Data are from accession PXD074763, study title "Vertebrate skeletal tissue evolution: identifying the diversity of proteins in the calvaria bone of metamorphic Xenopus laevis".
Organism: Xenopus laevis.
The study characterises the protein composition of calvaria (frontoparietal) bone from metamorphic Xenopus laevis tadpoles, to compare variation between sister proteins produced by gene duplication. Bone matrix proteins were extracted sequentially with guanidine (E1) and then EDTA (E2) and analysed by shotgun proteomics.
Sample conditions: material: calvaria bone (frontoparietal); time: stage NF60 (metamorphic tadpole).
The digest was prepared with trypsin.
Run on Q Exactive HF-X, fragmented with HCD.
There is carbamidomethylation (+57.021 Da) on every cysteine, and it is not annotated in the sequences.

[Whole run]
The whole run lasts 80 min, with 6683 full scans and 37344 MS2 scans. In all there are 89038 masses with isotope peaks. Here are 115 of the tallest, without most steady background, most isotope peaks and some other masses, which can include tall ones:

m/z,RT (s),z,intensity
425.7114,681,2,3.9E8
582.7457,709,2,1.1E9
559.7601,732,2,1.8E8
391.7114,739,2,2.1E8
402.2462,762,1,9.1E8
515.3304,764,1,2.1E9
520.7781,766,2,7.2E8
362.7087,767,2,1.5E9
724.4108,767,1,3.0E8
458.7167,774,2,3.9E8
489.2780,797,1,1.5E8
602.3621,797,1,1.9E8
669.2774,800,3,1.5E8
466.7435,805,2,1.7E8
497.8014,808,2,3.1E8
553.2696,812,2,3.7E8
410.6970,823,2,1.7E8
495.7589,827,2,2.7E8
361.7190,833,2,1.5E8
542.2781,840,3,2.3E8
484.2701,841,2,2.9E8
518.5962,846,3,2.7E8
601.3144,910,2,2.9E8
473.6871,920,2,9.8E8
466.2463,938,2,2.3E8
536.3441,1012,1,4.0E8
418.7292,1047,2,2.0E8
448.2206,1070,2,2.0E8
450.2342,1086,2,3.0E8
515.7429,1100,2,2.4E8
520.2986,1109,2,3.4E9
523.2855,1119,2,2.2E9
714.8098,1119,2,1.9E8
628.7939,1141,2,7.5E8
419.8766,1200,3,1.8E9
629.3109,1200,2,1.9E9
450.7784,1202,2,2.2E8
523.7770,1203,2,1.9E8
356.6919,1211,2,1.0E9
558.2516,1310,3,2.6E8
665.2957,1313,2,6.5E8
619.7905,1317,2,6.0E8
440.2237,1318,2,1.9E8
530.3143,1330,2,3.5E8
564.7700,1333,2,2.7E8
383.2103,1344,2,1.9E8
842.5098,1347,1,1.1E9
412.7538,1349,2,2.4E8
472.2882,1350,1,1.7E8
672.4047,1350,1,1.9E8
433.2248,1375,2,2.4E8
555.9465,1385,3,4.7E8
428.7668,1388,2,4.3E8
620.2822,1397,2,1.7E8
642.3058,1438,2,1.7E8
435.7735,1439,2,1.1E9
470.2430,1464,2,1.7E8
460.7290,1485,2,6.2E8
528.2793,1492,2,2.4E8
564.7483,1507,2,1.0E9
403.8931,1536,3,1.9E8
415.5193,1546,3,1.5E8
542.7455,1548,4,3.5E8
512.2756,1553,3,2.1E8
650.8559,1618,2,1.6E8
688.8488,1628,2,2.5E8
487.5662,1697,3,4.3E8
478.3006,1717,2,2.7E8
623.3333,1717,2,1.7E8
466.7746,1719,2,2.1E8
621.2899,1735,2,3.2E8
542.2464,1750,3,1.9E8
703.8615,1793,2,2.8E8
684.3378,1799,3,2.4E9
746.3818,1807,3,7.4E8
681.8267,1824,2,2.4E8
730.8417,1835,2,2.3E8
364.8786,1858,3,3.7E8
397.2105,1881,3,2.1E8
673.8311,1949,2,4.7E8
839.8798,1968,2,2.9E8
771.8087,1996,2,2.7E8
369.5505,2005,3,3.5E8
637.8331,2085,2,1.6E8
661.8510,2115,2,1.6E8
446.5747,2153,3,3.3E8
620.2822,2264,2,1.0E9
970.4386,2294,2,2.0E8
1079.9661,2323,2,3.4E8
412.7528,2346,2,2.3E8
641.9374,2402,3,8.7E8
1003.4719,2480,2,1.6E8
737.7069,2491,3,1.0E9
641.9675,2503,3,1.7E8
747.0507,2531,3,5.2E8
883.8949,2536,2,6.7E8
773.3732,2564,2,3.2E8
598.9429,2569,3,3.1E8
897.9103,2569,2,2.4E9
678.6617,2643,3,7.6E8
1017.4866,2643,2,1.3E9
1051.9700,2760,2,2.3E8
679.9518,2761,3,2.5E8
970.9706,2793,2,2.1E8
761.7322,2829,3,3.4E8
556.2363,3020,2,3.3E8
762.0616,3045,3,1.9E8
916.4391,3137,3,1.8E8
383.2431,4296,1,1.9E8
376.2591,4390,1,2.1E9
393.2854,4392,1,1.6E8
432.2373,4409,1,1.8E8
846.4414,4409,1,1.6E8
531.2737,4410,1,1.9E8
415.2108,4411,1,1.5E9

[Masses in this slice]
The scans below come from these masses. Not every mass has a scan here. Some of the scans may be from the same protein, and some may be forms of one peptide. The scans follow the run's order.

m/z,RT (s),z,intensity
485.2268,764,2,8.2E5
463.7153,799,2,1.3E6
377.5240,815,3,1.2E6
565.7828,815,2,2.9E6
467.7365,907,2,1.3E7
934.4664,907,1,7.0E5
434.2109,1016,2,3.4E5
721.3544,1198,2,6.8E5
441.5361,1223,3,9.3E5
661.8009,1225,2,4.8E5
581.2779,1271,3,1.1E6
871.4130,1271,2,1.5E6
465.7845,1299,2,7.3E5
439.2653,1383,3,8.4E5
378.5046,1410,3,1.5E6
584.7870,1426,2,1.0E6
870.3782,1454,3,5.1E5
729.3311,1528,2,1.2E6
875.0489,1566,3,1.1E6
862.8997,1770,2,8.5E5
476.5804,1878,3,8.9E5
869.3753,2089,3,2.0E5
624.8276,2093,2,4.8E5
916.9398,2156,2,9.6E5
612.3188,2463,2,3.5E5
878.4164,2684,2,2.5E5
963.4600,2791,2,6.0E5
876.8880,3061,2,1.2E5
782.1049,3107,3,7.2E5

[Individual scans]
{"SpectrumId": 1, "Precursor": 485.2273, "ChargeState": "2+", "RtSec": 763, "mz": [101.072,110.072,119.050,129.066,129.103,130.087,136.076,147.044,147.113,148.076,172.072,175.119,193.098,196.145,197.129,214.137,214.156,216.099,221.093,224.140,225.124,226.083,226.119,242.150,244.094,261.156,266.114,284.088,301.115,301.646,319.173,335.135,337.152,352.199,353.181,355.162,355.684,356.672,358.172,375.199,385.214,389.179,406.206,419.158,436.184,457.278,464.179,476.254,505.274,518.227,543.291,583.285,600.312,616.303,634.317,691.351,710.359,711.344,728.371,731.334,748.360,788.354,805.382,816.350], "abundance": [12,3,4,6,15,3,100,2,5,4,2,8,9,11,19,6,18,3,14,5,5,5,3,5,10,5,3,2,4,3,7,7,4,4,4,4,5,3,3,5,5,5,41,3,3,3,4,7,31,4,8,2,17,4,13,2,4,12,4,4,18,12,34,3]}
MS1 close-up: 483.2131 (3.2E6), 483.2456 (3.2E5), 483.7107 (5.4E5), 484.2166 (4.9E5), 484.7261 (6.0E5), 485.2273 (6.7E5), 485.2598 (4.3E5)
Possible peptides:
1. YGNEVSGSR as its M+1 isotope, almost certain
Fragment matches:
ion	m/z
Y immonium	136.076
internal GN	172.072
y1	175.119
a2	193.098
internal NE-CO	216.099
b2	221.093
internal NE-H2O	226.083
internal NE	244.094
internal GNE	301.115
y3	319.173
b3	335.135
y4-NH3	389.179
y4	406.206
a4	436.184
b4	464.179
y5	505.274
y6-H2O	616.303
y6	634.317
y7-NH3	731.334
y7	748.360
y8-NH3	788.354
y8	805.382

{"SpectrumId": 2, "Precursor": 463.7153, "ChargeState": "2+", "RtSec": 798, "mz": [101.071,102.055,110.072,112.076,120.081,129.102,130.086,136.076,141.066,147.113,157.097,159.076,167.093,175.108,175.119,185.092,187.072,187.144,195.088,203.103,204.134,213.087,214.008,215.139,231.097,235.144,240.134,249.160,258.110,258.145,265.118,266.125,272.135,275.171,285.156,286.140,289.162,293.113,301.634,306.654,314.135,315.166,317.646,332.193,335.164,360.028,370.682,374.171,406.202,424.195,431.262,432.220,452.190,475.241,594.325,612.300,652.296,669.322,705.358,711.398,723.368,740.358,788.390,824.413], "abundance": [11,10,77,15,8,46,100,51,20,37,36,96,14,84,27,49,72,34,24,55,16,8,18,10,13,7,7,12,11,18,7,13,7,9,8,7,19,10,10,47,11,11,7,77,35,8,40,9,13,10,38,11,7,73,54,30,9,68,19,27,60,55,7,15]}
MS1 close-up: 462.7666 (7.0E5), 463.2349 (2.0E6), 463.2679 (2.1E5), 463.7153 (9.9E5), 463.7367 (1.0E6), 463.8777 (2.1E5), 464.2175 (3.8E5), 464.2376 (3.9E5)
Possible peptides:
1. DAAGHWNR, almost certain
Fragment matches:
ion	m/z
H immonium	110.072
a2	159.076
y1	175.119
b2	187.072
b3	258.110
internal AGH	266.125
y2-NH3	272.135
y2	289.162
y4 2+	306.654
y5 2+	335.164
y6 2+	370.682
y7 2+	406.202
a5	424.195
b5	452.190
y3	475.241
y4	612.300
y5-NH3	652.296
y5	669.322
y6	740.358

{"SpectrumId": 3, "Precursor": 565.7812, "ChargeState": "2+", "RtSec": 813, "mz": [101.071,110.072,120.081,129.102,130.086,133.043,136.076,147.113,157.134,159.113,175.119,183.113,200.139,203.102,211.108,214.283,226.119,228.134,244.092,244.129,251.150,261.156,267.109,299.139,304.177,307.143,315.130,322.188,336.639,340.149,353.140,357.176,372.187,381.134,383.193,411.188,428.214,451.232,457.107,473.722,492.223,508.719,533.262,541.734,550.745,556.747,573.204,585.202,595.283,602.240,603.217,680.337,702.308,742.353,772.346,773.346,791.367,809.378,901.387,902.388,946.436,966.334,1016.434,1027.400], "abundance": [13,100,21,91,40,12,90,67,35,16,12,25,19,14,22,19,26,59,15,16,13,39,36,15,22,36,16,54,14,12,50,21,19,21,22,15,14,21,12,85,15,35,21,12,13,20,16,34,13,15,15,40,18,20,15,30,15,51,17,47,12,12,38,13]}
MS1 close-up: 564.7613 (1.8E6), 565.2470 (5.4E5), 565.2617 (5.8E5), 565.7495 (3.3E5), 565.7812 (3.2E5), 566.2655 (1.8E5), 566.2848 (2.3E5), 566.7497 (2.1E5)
Possible peptides:
1. ALHESGFQNK, almost certain
Fragment matches:
ion	m/z
Q immonium	101.071
H immonium	110.072
F immonium	120.081
y1-H2O	129.102
y1-NH3	130.086
y1	147.113
a2	157.134
y2-NH3	244.129
y2	261.156
b3-H2O	304.177
b3	322.188
y3-NH3	372.187
b4	451.232
y8 2+	473.722
b6	595.283
y6	680.337
b7	742.353
y7-H2O	791.367
y7	809.378
y8	946.436

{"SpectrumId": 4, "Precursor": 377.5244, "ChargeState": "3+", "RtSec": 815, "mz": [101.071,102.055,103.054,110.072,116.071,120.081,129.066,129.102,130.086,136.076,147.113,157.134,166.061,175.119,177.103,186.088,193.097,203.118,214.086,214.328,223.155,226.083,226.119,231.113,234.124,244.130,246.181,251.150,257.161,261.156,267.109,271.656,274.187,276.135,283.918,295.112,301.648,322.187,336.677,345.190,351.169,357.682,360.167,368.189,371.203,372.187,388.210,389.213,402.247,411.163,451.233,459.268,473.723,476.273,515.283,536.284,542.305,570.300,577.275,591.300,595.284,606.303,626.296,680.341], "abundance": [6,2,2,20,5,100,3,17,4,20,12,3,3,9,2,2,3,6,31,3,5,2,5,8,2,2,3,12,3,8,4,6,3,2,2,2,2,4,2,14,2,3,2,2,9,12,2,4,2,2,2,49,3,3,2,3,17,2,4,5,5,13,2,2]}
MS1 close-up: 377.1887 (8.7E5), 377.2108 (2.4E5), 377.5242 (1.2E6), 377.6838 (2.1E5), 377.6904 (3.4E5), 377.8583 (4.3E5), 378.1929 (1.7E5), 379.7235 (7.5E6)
The same neutral mass as scan 3, at another charge and at about the same time. The peaks in common include scan 3's b3, b4, b6, y1, y2, y6 and y8 2+.
Possible peptides:
1. ALHESGFQNK, almost certain
Fragment matches:
ion	m/z
Q immonium	101.071
E immonium	102.055
H immonium	110.072
F immonium	120.081
y1-H2O	129.102
y1-NH3	130.086
y1	147.113
a2	157.134
b4 2+	226.119
y2-NH3	244.130
y2	261.156
b3	322.187
y3-H2O	371.203
y3-NH3	372.187
y3	389.213
internal HESG	411.163
b4	451.233
y8 2+	473.723
y4	536.284
b6-H2O	577.275
b6	595.284
y6	680.341

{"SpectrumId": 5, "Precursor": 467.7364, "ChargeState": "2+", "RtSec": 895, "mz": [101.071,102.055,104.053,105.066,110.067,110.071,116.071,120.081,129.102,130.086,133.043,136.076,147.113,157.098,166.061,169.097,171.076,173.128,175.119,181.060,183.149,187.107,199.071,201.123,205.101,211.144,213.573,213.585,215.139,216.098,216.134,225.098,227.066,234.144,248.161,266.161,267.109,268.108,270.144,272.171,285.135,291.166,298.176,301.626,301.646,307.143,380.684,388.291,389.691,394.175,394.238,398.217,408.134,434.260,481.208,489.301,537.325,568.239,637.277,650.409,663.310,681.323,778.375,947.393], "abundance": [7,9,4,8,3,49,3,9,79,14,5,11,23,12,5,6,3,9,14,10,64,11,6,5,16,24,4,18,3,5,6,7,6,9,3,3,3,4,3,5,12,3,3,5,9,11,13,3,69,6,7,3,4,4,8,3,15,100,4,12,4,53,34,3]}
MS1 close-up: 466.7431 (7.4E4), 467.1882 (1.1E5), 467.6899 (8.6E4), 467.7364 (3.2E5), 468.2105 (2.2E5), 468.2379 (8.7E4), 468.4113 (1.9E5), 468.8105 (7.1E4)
Possible peptides:
1. GVPLSSSCK, almost certain
Fragment matches:
ion	m/z
a2	129.102
y1-NH3	130.086
C(cam) immonium	133.043
y1	147.113
b2	157.098
internal LS-CO	173.128
internal PL-CO	183.149
internal LS	201.123
internal PL	211.144
internal PLS	298.176
y2	307.143
y7-H2O 2+	380.684
y7 2+	389.691
y3	394.175
y4	481.208
y5	568.239
y6-H2O	663.310
y6	681.323
y7	778.375

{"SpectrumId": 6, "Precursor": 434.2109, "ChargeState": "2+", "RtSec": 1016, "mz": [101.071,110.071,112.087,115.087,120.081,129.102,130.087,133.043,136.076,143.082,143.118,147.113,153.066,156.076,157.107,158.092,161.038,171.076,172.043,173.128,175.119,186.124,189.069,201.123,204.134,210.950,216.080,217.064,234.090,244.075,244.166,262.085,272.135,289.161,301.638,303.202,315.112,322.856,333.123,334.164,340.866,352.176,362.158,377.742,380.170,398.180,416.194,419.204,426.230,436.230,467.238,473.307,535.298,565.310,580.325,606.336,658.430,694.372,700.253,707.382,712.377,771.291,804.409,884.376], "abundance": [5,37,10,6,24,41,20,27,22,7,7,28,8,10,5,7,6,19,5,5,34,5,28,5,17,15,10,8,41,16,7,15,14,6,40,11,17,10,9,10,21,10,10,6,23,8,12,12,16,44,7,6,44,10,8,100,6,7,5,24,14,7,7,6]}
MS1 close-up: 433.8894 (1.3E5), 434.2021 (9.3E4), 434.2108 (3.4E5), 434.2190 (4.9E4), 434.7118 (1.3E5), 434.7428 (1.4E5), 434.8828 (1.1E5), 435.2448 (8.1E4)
Possible peptides:
1. CTAVFNR, almost certain
Fragment matches:
ion	m/z
R-NH3 immonium	112.087
F immonium	120.081
a1	133.043
y1-H2O	157.107
y1-NH3	158.092
y1	175.119
a2	234.090
b2-H2O	244.075
b2	262.085
y2-NH3	272.135
y2	289.161
b3-H2O	315.112
b3	333.123
y3-NH3	419.204
y3	436.230
y4	535.298
y5	606.336
y6	707.382

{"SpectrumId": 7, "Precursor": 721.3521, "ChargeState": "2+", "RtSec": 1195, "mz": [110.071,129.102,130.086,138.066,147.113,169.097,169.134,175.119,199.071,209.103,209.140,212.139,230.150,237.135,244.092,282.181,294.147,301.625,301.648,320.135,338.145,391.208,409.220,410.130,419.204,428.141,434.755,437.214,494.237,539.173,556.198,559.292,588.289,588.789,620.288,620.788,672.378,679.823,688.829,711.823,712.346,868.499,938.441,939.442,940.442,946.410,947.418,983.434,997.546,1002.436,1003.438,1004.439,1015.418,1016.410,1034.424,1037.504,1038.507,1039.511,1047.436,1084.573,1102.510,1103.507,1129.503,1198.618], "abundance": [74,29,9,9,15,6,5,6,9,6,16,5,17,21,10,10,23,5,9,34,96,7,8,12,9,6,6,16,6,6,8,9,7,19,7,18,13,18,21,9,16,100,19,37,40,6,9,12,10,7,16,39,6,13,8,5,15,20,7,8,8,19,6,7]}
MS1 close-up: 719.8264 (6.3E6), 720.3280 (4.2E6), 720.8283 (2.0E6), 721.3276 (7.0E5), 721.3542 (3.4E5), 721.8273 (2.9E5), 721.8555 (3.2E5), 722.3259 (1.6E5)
Possible peptides:
1. QDNSEPVLNQAAR, almost certain
Fragment matches:
ion	m/z
y1	175.119
b2	244.092
b4-NH3	428.141
y8 2+	434.755
b5-H2O	556.198
y5	559.292
y6	672.378
precursor-H2O 2+	712.346
y8	868.499
y9	997.546
y10	1084.573
y11	1198.618
Probable co-eluting peptide: EAHVGFCSGSIM(ox)K, charge 2, m/z 719.82; its peaks: y1 147.113, y2 294.147, b3 338.145, b4 437.214, b5 494.237, y9 1002.436

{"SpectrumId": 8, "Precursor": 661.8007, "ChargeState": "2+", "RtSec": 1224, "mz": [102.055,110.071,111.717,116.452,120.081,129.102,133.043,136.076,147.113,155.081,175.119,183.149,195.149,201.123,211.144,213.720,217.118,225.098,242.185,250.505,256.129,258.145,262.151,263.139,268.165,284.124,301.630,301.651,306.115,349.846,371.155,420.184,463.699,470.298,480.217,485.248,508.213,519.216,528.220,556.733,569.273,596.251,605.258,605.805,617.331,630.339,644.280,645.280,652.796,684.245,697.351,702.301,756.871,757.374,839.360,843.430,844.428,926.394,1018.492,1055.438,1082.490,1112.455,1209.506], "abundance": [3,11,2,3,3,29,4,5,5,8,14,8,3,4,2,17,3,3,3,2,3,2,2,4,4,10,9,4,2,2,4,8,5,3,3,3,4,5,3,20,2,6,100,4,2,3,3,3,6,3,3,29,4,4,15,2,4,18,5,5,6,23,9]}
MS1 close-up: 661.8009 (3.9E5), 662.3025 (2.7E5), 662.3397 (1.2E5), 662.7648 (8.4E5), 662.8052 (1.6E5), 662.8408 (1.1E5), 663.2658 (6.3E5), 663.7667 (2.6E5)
Possible peptides:
1. LPGESHGCFYR, almost certain
Fragment matches:
ion	m/z
E immonium	102.055
H immonium	110.071
F immonium	120.081
C(cam) immonium	133.043
Y immonium	136.076
internal PG	155.081
y1	175.119
a2	183.149
b2	211.144
internal SH	225.098
b3	268.165
internal PGE	284.124
internal PGES	371.155
y6 2+	420.184
y7 2+	463.699
y3	485.248
internal PGESH	508.213
y8-H2O 2+	519.216
y8 2+	528.220
y9 2+	556.733
y10-H2O 2+	596.251
y10 2+	605.258
y4	645.280
precursor-H2O 2+	652.796
y5	702.301
y6	839.360
y7	926.394
y8	1055.438
y9	1112.455
y10	1209.506

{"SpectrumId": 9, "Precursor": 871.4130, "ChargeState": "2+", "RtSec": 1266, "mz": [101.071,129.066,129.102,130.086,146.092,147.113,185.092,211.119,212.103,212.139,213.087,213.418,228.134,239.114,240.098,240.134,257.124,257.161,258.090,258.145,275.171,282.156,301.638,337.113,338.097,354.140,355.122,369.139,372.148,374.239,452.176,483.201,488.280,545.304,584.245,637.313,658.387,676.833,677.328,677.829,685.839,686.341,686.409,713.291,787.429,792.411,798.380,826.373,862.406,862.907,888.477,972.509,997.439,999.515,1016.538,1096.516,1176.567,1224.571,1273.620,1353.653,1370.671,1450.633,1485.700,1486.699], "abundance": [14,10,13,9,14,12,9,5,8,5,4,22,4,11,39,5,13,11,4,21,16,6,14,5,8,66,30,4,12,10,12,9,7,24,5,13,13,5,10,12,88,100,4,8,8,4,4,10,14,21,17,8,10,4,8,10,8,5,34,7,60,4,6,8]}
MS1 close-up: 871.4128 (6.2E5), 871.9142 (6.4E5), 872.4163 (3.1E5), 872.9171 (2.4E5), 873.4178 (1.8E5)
Possible peptides:
1. QQDPPCQTELGNVQK, almost certain
Fragment matches:
ion	m/z
a1	101.071
y1-H2O	129.102
y1-NH3	130.086
y1	147.113
internal DP-CO	185.092
internal DP	213.087
internal VQ	228.134
b2-H2O	239.114
b2-NH3	240.098
b2	257.124
y2-H2O	257.161
internal PC	258.090
y2-NH3	258.145
y2	275.171
b3-H2O	354.140
b3-NH3	355.122
b3	372.148
y3	374.239
b4-NH3	452.176
internal PPCQ	483.201
y4	488.280
y5	545.304
internal PPCQT	584.245
y11 2+	637.313
y6	658.387
y12-H2O 2+	676.833
y12-NH3 2+	677.328
y12-NH3 2+ 13C	677.829
y12 2+	685.839
y12 2+ 13C	686.341
internal PPCQTE	713.291
y7	787.429
y14-H2O 2+	798.380
precursor-H2O 2+	862.406
precursor-H2O 2+ 13C	862.907
y8	888.477
y9-NH3	999.515
y9	1016.538
y10	1176.567
y11	1273.620
y12-NH3	1353.653
y12	1370.671
b13-NH3	1450.633
y13	1485.700
y13 13C	1486.699

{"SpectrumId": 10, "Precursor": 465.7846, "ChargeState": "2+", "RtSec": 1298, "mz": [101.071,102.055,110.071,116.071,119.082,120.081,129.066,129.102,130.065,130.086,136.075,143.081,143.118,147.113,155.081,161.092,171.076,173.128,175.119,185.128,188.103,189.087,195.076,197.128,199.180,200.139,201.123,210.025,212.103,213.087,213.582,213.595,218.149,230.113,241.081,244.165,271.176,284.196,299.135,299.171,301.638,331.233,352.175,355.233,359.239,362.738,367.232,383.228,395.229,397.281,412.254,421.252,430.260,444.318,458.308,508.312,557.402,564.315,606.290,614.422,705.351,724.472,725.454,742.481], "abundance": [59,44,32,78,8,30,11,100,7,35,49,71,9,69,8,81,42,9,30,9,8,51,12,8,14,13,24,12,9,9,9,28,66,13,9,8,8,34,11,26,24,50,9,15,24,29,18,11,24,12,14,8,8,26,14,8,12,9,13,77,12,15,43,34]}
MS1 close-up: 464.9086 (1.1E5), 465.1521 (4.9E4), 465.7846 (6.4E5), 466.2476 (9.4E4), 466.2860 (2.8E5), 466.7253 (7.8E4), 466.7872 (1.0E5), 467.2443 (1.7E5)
Possible peptides:
1. STQGLIIAK, almost certain
Fragment matches:
ion	m/z
Q immonium	101.071
y1-H2O	129.102
y1-NH3	130.086
y1	147.113
a2	161.092
b2-H2O	171.076
b2	189.087
y2-H2O	200.139
y2-NH3	201.123
y2	218.149
internal GLI	284.196
b3-H2O	299.135
internal QGL	299.171
y3	331.233
internal GLII	397.281
internal QGLI	412.254
y4	444.318
y5	557.402
y6	614.422
y7-NH3	725.454
y7	742.481

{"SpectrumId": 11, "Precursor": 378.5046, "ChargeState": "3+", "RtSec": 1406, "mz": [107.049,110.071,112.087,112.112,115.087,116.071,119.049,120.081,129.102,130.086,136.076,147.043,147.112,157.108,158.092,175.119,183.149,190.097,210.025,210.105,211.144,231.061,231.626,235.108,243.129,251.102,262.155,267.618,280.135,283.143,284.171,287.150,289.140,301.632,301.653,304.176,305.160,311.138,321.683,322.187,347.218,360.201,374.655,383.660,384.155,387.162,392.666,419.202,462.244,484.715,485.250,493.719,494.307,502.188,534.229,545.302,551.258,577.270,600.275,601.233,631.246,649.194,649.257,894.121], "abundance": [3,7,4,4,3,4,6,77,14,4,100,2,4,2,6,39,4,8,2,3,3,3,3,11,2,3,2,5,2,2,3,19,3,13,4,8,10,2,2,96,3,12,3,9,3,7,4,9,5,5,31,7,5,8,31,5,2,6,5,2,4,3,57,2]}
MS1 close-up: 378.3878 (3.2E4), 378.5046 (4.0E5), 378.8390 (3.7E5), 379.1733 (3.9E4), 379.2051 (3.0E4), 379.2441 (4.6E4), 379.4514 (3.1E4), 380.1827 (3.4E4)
Possible peptides:
1. FRDDDYFR, almost certain
Fragment matches:
ion	m/z
R-NH3 immonium	112.087
F immonium	120.081
Y immonium	136.076
y1-H2O	157.108
y1-NH3	158.092
y1	175.119
b3 2+	210.105
internal DD	231.061
y3 2+	243.129
b4 2+	267.618
internal YF-CO	283.143
b2-NH3	287.150
b2	304.176
y2-NH3	305.160
internal YF	311.138
y2	322.187
internal RDD	387.162
b3	419.202
y7-H2O 2+	484.715
y3	485.250
y7 2+	493.719
internal RDDD	502.188
b4	534.229
y4	600.275
b5-H2O	631.246
b5	649.257

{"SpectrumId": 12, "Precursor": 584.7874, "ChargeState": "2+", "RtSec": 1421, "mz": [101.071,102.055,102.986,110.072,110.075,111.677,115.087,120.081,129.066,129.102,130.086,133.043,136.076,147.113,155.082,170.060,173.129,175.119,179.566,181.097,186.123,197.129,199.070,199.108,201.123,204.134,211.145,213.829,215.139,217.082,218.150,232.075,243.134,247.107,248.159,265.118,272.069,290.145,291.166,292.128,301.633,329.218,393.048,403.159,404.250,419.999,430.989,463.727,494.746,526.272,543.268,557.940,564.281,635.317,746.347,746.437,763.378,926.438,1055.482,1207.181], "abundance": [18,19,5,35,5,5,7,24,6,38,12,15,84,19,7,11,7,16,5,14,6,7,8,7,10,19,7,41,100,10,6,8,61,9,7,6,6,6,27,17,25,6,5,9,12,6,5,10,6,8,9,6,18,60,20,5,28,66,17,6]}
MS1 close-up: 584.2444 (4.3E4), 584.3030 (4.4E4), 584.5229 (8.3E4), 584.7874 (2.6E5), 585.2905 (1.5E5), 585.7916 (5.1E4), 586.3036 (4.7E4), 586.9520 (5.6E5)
Possible peptides:
1. LEYQACLSGK, almost certain
Fragment matches:
ion	m/z
Q immonium	101.071
E immonium	102.055
y1-H2O	129.102
y1-NH3	130.086
C(cam) immonium	133.043
Y immonium	136.076
y1	147.113
internal LS-CO	173.129
y2-H2O	186.123
internal LS	201.123
y2	204.134
a2	215.139
internal AC	232.075
b2	243.134
y3	291.166
internal YQ	292.128
y4	404.250
y8 2+	463.727
y5	564.281
y6	635.317
y7-NH3	746.347
y7	763.378
y8	926.438
y9	1055.482

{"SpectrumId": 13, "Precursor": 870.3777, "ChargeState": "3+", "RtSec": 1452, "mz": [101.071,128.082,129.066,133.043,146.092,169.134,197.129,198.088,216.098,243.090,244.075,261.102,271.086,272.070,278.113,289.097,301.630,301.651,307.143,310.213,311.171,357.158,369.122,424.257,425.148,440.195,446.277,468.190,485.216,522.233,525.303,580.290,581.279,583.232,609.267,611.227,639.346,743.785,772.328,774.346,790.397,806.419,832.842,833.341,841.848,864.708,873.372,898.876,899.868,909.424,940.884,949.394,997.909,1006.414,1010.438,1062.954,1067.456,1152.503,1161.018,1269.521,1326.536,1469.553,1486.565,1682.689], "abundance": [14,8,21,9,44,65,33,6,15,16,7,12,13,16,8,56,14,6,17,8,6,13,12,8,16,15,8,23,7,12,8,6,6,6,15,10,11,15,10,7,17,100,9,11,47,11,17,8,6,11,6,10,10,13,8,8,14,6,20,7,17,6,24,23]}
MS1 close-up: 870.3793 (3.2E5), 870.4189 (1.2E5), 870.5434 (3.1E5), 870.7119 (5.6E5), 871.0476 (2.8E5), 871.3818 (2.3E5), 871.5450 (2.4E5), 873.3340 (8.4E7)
Possible peptides:
1. QCPVINTNPVCGSDGHTYSSQCK, almost certain
Fragment matches:
ion	m/z
a1	101.071
C(cam) immonium	133.043
internal PV-CO	169.134
internal PV	197.129
internal NT-H2O	198.088
internal NT	216.098
a2	261.102
b2-H2O	271.086
b2-NH3	272.070
b2	289.097
y2	307.143
internal PVI	310.213
internal NPV	311.171
internal CPV	357.158
b3-NH3	369.122
internal PVIN	424.257
b4-NH3	468.190
b4	485.216
y4	522.233
internal PVINT	525.303
b5-H2O	580.290
b5-NH3	581.279
y10-NH3 2+	583.232
y5	609.267
internal PVINTN	639.346
y13 2+	743.785
y6	772.328
y21 3+	774.346
y15-H2O 2+	832.842
y15-NH3 2+	833.341
y15 2+	841.848
precursor-NH3 3+	864.708
y7	873.372
y16 2+	898.876
b8-H2O	909.424
y17-NH3 2+	940.884
y17 2+	949.394
y18-NH3 2+	997.909
y18 2+	1006.414
y8	1010.438
y19 2+	1062.954
y9	1067.456
y21-NH3 2+	1152.503
y21 2+	1161.018
y11	1269.521
y12	1326.536
y13-NH3	1469.553
y13	1486.565
y15	1682.689

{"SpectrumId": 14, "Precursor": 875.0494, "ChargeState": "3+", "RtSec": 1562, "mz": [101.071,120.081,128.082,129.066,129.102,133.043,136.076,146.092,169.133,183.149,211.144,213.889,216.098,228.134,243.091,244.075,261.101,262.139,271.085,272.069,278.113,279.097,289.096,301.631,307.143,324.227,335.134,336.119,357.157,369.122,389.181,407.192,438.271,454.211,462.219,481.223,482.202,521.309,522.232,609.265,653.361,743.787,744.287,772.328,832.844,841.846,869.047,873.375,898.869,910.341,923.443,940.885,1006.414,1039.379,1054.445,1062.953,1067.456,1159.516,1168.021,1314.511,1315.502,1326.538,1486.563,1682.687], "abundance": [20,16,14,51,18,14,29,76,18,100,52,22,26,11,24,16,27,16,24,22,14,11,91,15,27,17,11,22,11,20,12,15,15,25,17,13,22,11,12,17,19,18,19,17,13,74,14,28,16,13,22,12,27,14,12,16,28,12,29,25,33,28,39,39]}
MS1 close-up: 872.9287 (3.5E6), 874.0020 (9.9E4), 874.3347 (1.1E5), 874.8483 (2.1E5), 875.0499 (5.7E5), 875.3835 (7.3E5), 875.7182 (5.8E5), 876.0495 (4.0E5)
Possible peptides:
1. QCPIINTNPVCGSDGHTYSSQCK, almost certain
Fragment matches:
ion	m/z
a1	101.071
y1-H2O	129.102
C(cam) immonium	133.043
Y immonium	136.076
internal PI-CO	183.149
internal PI	211.144
internal NT	216.098
internal IN	228.134
a2	261.101
b2-H2O	271.085
b2-NH3	272.069
b2	289.096
y2	307.143
internal PII	324.227
internal PVC	357.157
b3-NH3	369.122
internal PIIN	438.271
b4-H2O	481.223
b4-NH3	482.202
y4	522.232
y5	609.265
internal PIINTN	653.361
y13 2+	743.787
y13 2+ 13C	744.287
y6	772.328
y15-H2O 2+	832.844
y15 2+	841.846
precursor-H2O 3+	869.047
y7	873.375
y16 2+	898.869
b8-H2O	923.443
y17-NH3 2+	940.885
y18 2+	1006.414
y19-NH3 2+	1054.445
y19 2+	1062.953
y9	1067.456
y21-NH3 2+	1159.516
y21 2+	1168.021
y12	1326.538
y13	1486.563
y15	1682.687

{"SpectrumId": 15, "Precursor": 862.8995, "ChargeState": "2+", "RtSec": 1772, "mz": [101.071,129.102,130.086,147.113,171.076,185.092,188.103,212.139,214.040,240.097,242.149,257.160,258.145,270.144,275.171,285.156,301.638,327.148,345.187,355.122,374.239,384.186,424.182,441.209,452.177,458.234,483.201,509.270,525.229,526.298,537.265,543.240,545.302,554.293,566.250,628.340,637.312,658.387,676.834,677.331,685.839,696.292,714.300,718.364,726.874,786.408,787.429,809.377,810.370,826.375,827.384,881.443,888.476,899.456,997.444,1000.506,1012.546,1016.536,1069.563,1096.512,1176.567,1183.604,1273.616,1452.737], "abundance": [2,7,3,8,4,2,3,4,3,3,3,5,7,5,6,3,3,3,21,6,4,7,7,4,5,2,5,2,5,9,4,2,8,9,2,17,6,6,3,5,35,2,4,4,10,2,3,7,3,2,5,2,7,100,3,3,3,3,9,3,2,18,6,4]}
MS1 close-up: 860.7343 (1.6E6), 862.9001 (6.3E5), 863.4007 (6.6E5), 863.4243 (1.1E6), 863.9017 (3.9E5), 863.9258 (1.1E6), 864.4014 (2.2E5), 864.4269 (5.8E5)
Compared with scan 9, this peptide measures about 17.03 Da lighter. Recurring here: that scan's y6, y7, y8, y9, y10, y11, y11 2+ and y12 2+. Moved by the same mass: that scan's b2 to 240.097, b3 to 355.122.
Possible peptides:
1. (pyro)-QQDPPCQTELGNVQK, almost certain
Fragment matches:
ion	m/z
Q immonium	101.071
y1-H2O	129.102
y1-NH3	130.086
y1	147.113
b2	240.097
y2-H2O	257.160
y2-NH3	258.145
y2	275.171
internal LGN	285.156
b3	355.122
y3	374.239
a4	424.182
b4	452.177
internal PPCQ	483.201
y5	545.302
y11 2+	637.312
y6	658.387
y12-H2O 2+	676.834
y12-NH3 2+	677.331
y12 2+	685.839
y7	787.429
y8	888.476
y9	1016.536
y10	1176.567
y11	1273.616

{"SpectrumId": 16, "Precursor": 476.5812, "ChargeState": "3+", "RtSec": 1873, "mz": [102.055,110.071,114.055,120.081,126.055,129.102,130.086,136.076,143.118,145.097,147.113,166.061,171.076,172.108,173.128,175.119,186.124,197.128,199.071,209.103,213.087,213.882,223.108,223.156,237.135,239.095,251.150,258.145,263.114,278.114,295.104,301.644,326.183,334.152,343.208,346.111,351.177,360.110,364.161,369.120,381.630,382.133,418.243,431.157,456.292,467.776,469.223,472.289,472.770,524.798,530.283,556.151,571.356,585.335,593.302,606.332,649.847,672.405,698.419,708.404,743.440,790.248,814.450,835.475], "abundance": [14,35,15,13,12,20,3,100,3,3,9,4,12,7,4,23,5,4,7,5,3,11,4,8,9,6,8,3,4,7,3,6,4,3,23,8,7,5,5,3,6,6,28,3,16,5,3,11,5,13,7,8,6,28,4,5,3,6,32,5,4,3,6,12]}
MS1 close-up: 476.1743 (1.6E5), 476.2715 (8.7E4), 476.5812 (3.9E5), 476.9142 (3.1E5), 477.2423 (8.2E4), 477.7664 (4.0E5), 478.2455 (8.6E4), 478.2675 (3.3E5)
Possible peptides:
1. ESYNVHIELPAR, almost certain
Fragment matches:
ion	m/z
a1	102.055
H immonium	110.071
Y immonium	136.076
y3 2+	172.108
y1	175.119
b2-H2O	199.071
internal HI-CO	223.156
internal VH	237.135
internal HI	251.150
internal YN	278.114
y3-NH3	326.183
y3	343.208
internal NVH	351.177
y7 2+	418.243
y4	456.292
y8 2+	467.776
y9 2+	524.798
y5	585.335
y10 2+	606.332
y11 2+	649.847
y6	698.419
y7	835.475

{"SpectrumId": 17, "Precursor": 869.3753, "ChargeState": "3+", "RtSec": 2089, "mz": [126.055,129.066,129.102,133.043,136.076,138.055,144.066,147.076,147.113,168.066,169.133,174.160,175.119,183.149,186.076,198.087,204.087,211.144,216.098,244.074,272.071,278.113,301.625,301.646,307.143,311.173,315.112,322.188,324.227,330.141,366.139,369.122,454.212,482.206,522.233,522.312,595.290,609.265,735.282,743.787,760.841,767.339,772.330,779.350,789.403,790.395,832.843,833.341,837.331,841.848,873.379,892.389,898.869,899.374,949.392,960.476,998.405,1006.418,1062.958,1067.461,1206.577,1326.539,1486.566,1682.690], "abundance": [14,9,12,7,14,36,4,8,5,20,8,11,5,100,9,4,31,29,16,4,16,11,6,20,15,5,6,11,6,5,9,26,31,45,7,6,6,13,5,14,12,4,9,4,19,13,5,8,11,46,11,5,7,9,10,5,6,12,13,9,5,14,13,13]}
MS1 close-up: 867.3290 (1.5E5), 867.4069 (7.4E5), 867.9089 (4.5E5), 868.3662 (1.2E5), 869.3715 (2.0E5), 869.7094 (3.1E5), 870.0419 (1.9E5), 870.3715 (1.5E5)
Relative to scan 14, this peptide measures about 17.02 Da lighter. Shared peaks include that scan's y12, y13, y13 2+, y15, y15 2+, y16 2+, y18 2+ and y19 2+. Shifted by that mass: scan 14's b2 to 272.071.
Possible peptides:
1. (pyro)-QCPIINTNPVCGSDGHTYSSQCK, almost certain
Fragment matches:
ion	m/z
y1-H2O	129.102
C(cam) immonium	133.043
Y immonium	136.076
y1	147.113
a2	244.074
b2	272.071
y2	307.143
internal NPV	311.173
internal PII	324.227
internal NTN	330.141
b3	369.122
a4	454.212
b4	482.206
y4	522.233
b5	595.290
y5	609.265
y13 2+	743.787
y6	772.330
y15-H2O 2+	832.843
y15-NH3 2+	833.341
y15 2+	841.848
y7	873.379
y16 2+	898.869
y16 2+ 13C	899.374
y17 2+	949.392
y18 2+	1006.418
y19 2+	1062.958
y9	1067.461
y12	1326.539
y13	1486.566
y15	1682.690

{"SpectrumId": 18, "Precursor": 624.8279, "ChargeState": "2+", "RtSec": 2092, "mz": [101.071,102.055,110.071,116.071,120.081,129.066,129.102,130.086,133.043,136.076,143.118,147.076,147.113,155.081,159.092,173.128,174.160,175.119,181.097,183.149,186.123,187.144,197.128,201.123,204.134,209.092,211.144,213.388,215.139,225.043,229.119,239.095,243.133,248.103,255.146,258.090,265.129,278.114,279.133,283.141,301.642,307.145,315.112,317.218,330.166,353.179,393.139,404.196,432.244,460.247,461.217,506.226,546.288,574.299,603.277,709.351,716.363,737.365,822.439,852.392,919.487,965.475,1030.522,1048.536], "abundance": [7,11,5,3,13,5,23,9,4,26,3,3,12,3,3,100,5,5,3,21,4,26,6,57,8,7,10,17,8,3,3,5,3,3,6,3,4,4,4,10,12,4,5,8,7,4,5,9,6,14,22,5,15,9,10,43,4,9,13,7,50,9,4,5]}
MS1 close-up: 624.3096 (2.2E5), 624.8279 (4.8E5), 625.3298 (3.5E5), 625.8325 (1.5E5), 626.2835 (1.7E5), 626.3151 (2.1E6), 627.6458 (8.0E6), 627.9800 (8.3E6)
Possible peptides:
1. SLEPIYNDLGK, almost certain
Fragment matches:
ion	m/z
E immonium	102.055
y1-H2O	129.102
y1-NH3	130.086
Y immonium	136.076
y1	147.113
a2	173.128
internal PI-CO	183.149
y2-H2O	186.123
b2	201.123
y2	204.134
internal PI	211.144
internal LE-CO	215.139
internal DL	229.119
internal LE	243.133
internal YN	278.114
y3	317.218
b3	330.166
internal YND	393.139
y4	432.244
y8 2+	460.247
internal IYND	506.226
y5	546.288
internal PIYND	603.277
y6	709.351
internal PIYNDL	716.363
y7	822.439
y8	919.487
y9-H2O	1030.522
y9	1048.536

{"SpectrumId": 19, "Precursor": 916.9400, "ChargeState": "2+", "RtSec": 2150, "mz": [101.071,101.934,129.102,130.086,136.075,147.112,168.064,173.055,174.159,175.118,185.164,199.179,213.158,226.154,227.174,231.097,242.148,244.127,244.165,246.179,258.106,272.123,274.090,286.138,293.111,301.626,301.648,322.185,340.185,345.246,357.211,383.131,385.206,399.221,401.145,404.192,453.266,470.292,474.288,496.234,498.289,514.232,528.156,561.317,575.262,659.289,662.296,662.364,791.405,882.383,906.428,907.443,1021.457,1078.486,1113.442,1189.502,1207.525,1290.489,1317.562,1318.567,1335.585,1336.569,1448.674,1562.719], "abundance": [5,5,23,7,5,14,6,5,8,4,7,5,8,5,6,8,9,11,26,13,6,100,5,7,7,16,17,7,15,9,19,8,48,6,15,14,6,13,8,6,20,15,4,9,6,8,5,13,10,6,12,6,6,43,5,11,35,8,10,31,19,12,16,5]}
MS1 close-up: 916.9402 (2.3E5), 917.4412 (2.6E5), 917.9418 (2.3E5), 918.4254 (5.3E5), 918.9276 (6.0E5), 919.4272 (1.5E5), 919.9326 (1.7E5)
Possible peptides:
1. GDVLLQEGDDETSEVVK, almost certain
Fragment matches:
ion	m/z
Q immonium	101.071
y1-H2O	129.102
y1-NH3	130.086
y1	147.112
b2	173.055
internal VL-CO	185.164
internal LL-CO	199.179
internal VL	213.158
internal LL	227.174
internal ET	231.097
internal LQ	242.148
a3	244.127
y2	246.179
internal QE	258.106
b3	272.123
y3	345.246
a4	357.211
b4	385.206
a5	470.292
y4	474.288
b5	498.289
y5	561.317
y12-H2O 2+	659.289
y6	662.364
y7	791.405
y8	906.428
y9	1021.457
y10	1078.486
y11-H2O	1189.502
y11	1207.525
y12-H2O	1317.562
y12-NH3	1318.567
y12	1335.585
y13	1448.674
Probable co-eluting peptide: ITDNMFCAGYSPEDSK, charge 2, m/z 917.88; its peaks: y5 575.262, y6 662.296, y8 882.383, y10 1113.442

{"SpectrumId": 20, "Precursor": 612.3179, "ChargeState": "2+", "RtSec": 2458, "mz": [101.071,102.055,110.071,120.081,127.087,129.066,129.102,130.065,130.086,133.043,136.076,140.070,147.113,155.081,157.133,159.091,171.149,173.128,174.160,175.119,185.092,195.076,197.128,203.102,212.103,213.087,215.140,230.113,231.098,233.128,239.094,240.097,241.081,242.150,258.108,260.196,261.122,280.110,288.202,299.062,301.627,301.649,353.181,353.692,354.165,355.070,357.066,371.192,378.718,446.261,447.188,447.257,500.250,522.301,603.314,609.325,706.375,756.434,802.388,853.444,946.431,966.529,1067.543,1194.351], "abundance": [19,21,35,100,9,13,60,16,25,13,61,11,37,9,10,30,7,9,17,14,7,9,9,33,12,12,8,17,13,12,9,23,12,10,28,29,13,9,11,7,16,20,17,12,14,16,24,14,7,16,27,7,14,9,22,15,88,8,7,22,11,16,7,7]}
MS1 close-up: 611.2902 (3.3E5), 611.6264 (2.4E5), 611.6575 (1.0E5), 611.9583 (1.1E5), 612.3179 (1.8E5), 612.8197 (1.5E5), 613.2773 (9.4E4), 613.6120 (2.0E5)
Possible peptides:
1. QELFPYGELK, almost certain
Fragment matches:
ion	m/z
a1	101.071
E immonium	102.055
F immonium	120.081
y1-H2O	129.102
y1-NH3	130.086
Y immonium	136.076
y1	147.113
a2	230.113
internal PY-CO	233.128
b2-H2O	240.097
b2-NH3	241.081
b2	258.108
y2	260.196
internal PY	261.122
b3-H2O	353.181
y6 2+	353.692
b3-NH3	354.165
b3	371.192
y4	446.261
internal PYGE	447.188
b4-H2O	500.250
precursor-H2O 2+	603.314
y5	609.325
y6	706.375
y7	853.444
b8-H2O	946.431
y8	966.529

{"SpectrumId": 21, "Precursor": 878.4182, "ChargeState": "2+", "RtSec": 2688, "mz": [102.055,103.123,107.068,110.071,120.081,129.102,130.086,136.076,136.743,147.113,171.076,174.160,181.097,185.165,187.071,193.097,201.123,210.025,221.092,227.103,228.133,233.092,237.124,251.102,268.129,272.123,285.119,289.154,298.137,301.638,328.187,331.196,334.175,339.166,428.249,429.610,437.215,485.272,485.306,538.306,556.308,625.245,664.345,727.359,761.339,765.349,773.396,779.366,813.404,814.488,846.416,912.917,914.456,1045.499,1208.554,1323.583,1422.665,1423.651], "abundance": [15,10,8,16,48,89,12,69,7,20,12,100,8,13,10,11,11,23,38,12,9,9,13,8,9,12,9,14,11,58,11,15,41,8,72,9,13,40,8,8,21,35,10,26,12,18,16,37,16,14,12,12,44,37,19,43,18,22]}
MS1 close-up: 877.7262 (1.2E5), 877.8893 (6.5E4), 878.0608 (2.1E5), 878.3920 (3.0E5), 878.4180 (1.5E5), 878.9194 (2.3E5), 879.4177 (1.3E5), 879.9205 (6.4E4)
Possible peptides:
1. YGIVDYMTEQAGPPSK, almost certain
Fragment matches:
ion	m/z
E immonium	102.055
y1-H2O	129.102
y1-NH3	130.086
Y immonium	136.076
y1	147.113
a2	193.097
b2	221.092
internal IVD	328.187
y3	331.196
b3	334.175
internal GPPS	339.166
y4	428.249
y5	485.272
y6	556.308
y8	813.404
y9	914.456
y10	1045.499
y11	1208.554
y12	1323.583
y13	1422.665

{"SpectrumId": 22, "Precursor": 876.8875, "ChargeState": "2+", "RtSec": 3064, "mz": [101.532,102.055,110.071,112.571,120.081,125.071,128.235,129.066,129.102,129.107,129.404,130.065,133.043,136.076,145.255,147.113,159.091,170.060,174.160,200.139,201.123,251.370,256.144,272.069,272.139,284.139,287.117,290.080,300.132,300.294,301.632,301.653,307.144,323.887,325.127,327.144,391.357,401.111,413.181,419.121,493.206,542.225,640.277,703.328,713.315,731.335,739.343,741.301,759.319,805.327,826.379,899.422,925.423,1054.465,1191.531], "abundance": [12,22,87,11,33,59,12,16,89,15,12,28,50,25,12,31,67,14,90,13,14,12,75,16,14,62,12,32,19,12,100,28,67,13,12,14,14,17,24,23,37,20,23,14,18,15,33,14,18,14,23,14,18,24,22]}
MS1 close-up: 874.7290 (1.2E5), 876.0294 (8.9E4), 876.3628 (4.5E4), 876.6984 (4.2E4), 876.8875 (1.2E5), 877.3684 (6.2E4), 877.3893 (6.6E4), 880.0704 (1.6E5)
Possible peptides: unassigned

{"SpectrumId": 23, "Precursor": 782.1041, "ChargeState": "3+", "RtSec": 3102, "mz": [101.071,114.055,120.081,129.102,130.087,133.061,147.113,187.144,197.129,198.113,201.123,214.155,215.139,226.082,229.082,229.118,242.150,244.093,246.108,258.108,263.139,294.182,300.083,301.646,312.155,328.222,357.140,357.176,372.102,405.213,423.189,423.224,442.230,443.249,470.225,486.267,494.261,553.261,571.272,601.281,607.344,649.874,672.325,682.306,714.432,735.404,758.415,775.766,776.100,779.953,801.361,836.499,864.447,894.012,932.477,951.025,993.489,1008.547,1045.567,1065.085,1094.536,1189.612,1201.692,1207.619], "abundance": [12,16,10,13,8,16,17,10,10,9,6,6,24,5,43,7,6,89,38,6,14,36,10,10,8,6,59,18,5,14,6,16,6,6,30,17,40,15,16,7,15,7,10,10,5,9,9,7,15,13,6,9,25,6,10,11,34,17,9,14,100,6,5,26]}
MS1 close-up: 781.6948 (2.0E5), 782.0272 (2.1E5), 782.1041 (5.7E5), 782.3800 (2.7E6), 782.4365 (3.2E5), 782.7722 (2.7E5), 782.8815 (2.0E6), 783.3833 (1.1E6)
Possible peptides:
1. ISEIETLKGEGQGIATQ(deam)ISKIK, less likely
2. ISEIETLKGEGQ(deam)GIATQISKIK, less likely
The site of the modification is ambiguous.
Fragment matches (first sequence):
ion	m/z
Q immonium	101.071
y1-H2O	129.102
y1-NH3	130.087
y1	147.113
b2	201.123
b3-H2O	312.155
b4	443.249
b9 2+	486.267
precursor-H2O 3+	776.100
y15 2+	779.953
y16 2+	836.499

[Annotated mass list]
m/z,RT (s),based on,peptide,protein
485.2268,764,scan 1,YGNEVSGSR as its M+1 isotope,Testican-3 (A0A8J1MTN0)
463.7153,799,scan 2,DAAGHWNR,Testican-3 (A0A8J1MTN0)
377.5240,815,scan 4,ALHESGFQNK,Testican-3 (A0A8J1MTN0)
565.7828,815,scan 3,ALHESGFQNK,Testican-3 (A0A8J1MTN0)
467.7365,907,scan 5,GVPLSSSCK,Testican-3 (A0A8J1MTN0)
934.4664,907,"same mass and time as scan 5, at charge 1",GVPLSSSCK,Testican-3 (A0A8J1MTN0)
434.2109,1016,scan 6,CTAVFNR,Beta-microseminoprotein (A0A8J0TCF7)
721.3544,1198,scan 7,QDNSEPVLNQAAR,nid2.S
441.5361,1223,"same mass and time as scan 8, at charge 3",LPGESHGCFYR,Beta-microseminoprotein (A0A8J0TCF7)
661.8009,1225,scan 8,LPGESHGCFYR,Beta-microseminoprotein (A0A8J0TCF7)
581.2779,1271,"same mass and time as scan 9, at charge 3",QQDPPCQTELGNVQK,Testican-3 (A0A8J1MTN0)
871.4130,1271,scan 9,QQDPPCQTELGNVQK,Testican-3 (A0A8J1MTN0)
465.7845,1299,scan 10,STQGLIIAK,Protein disulfide-isomerase (A0A974CNY6)
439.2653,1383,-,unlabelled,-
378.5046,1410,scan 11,FRDDDYFR,a variant or close relative of Testican-3 (A0A8J1MTN0)
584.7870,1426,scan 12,LEYQACLSGK,a variant or close relative of Testican-3 (A0A8J1MTN0)
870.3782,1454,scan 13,QCPVINTNPVCGSDGHTYSSQCK,Testican-3 (A0A8J1MTN0)
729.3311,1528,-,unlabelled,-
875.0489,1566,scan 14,QCPIINTNPVCGSDGHTYSSQCK,a variant or close relative of Testican-3 (A0A8J1MTN0)
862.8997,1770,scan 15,(pyro)-QQDPPCQTELGNVQK,Testican-3 (A0A8J1MTN0)
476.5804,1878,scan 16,ESYNVHIELPAR,nid2.S
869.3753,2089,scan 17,(pyro)-QCPIINTNPVCGSDGHTYSSQCK,a variant or close relative of Testican-3 (A0A8J1MTN0)
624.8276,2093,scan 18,SLEPIYNDLGK,Protein disulfide-isomerase (A0A974CNY6)
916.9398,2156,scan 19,GDVLLQEGDDETSEVVK,nid2.S
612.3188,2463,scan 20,QELFPYGELK,nid2.S
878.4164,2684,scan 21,YGIVDYMTEQAGPPSK,Protein disulfide-isomerase (A0A974CNY6)
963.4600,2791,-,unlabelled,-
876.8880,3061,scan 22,unlabelled,-
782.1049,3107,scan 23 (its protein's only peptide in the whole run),ISEIETLKGEGQGIATQ(deam)ISKIK (only a guess),"dsp.L, if the peptide is right (rests on one peptide)"

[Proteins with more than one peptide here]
- Scans 1, 2, 3, 4, 5, 9, 11, 12, 13, 14, 15 and 17: 9 peptides of Testican-3 (LOC108704954, A0A8J1MTN0) or of its close relatives.
- Scans 6 and 8: 2 peptides of Beta-microseminoprotein (LOC108696982, A0A8J0TCF7). These scans cover residues 26-36 and 79-85 of its 109 residues.
- Scans 7, 16, 19 and 20: 4 peptides of Nidogen-2 (nid2.S, A0A1L8F057). These scans cover residues 35-61, 127-139 and 213-224 of its 1531 residues.
- Scans 10, 18 and 21: 3 peptides of Protein disulfide-isomerase (XELAEV_18031319mg, A0A974CNY6). These scans cover residues 277-292, 564-574 and 578-586 of its 648 residues.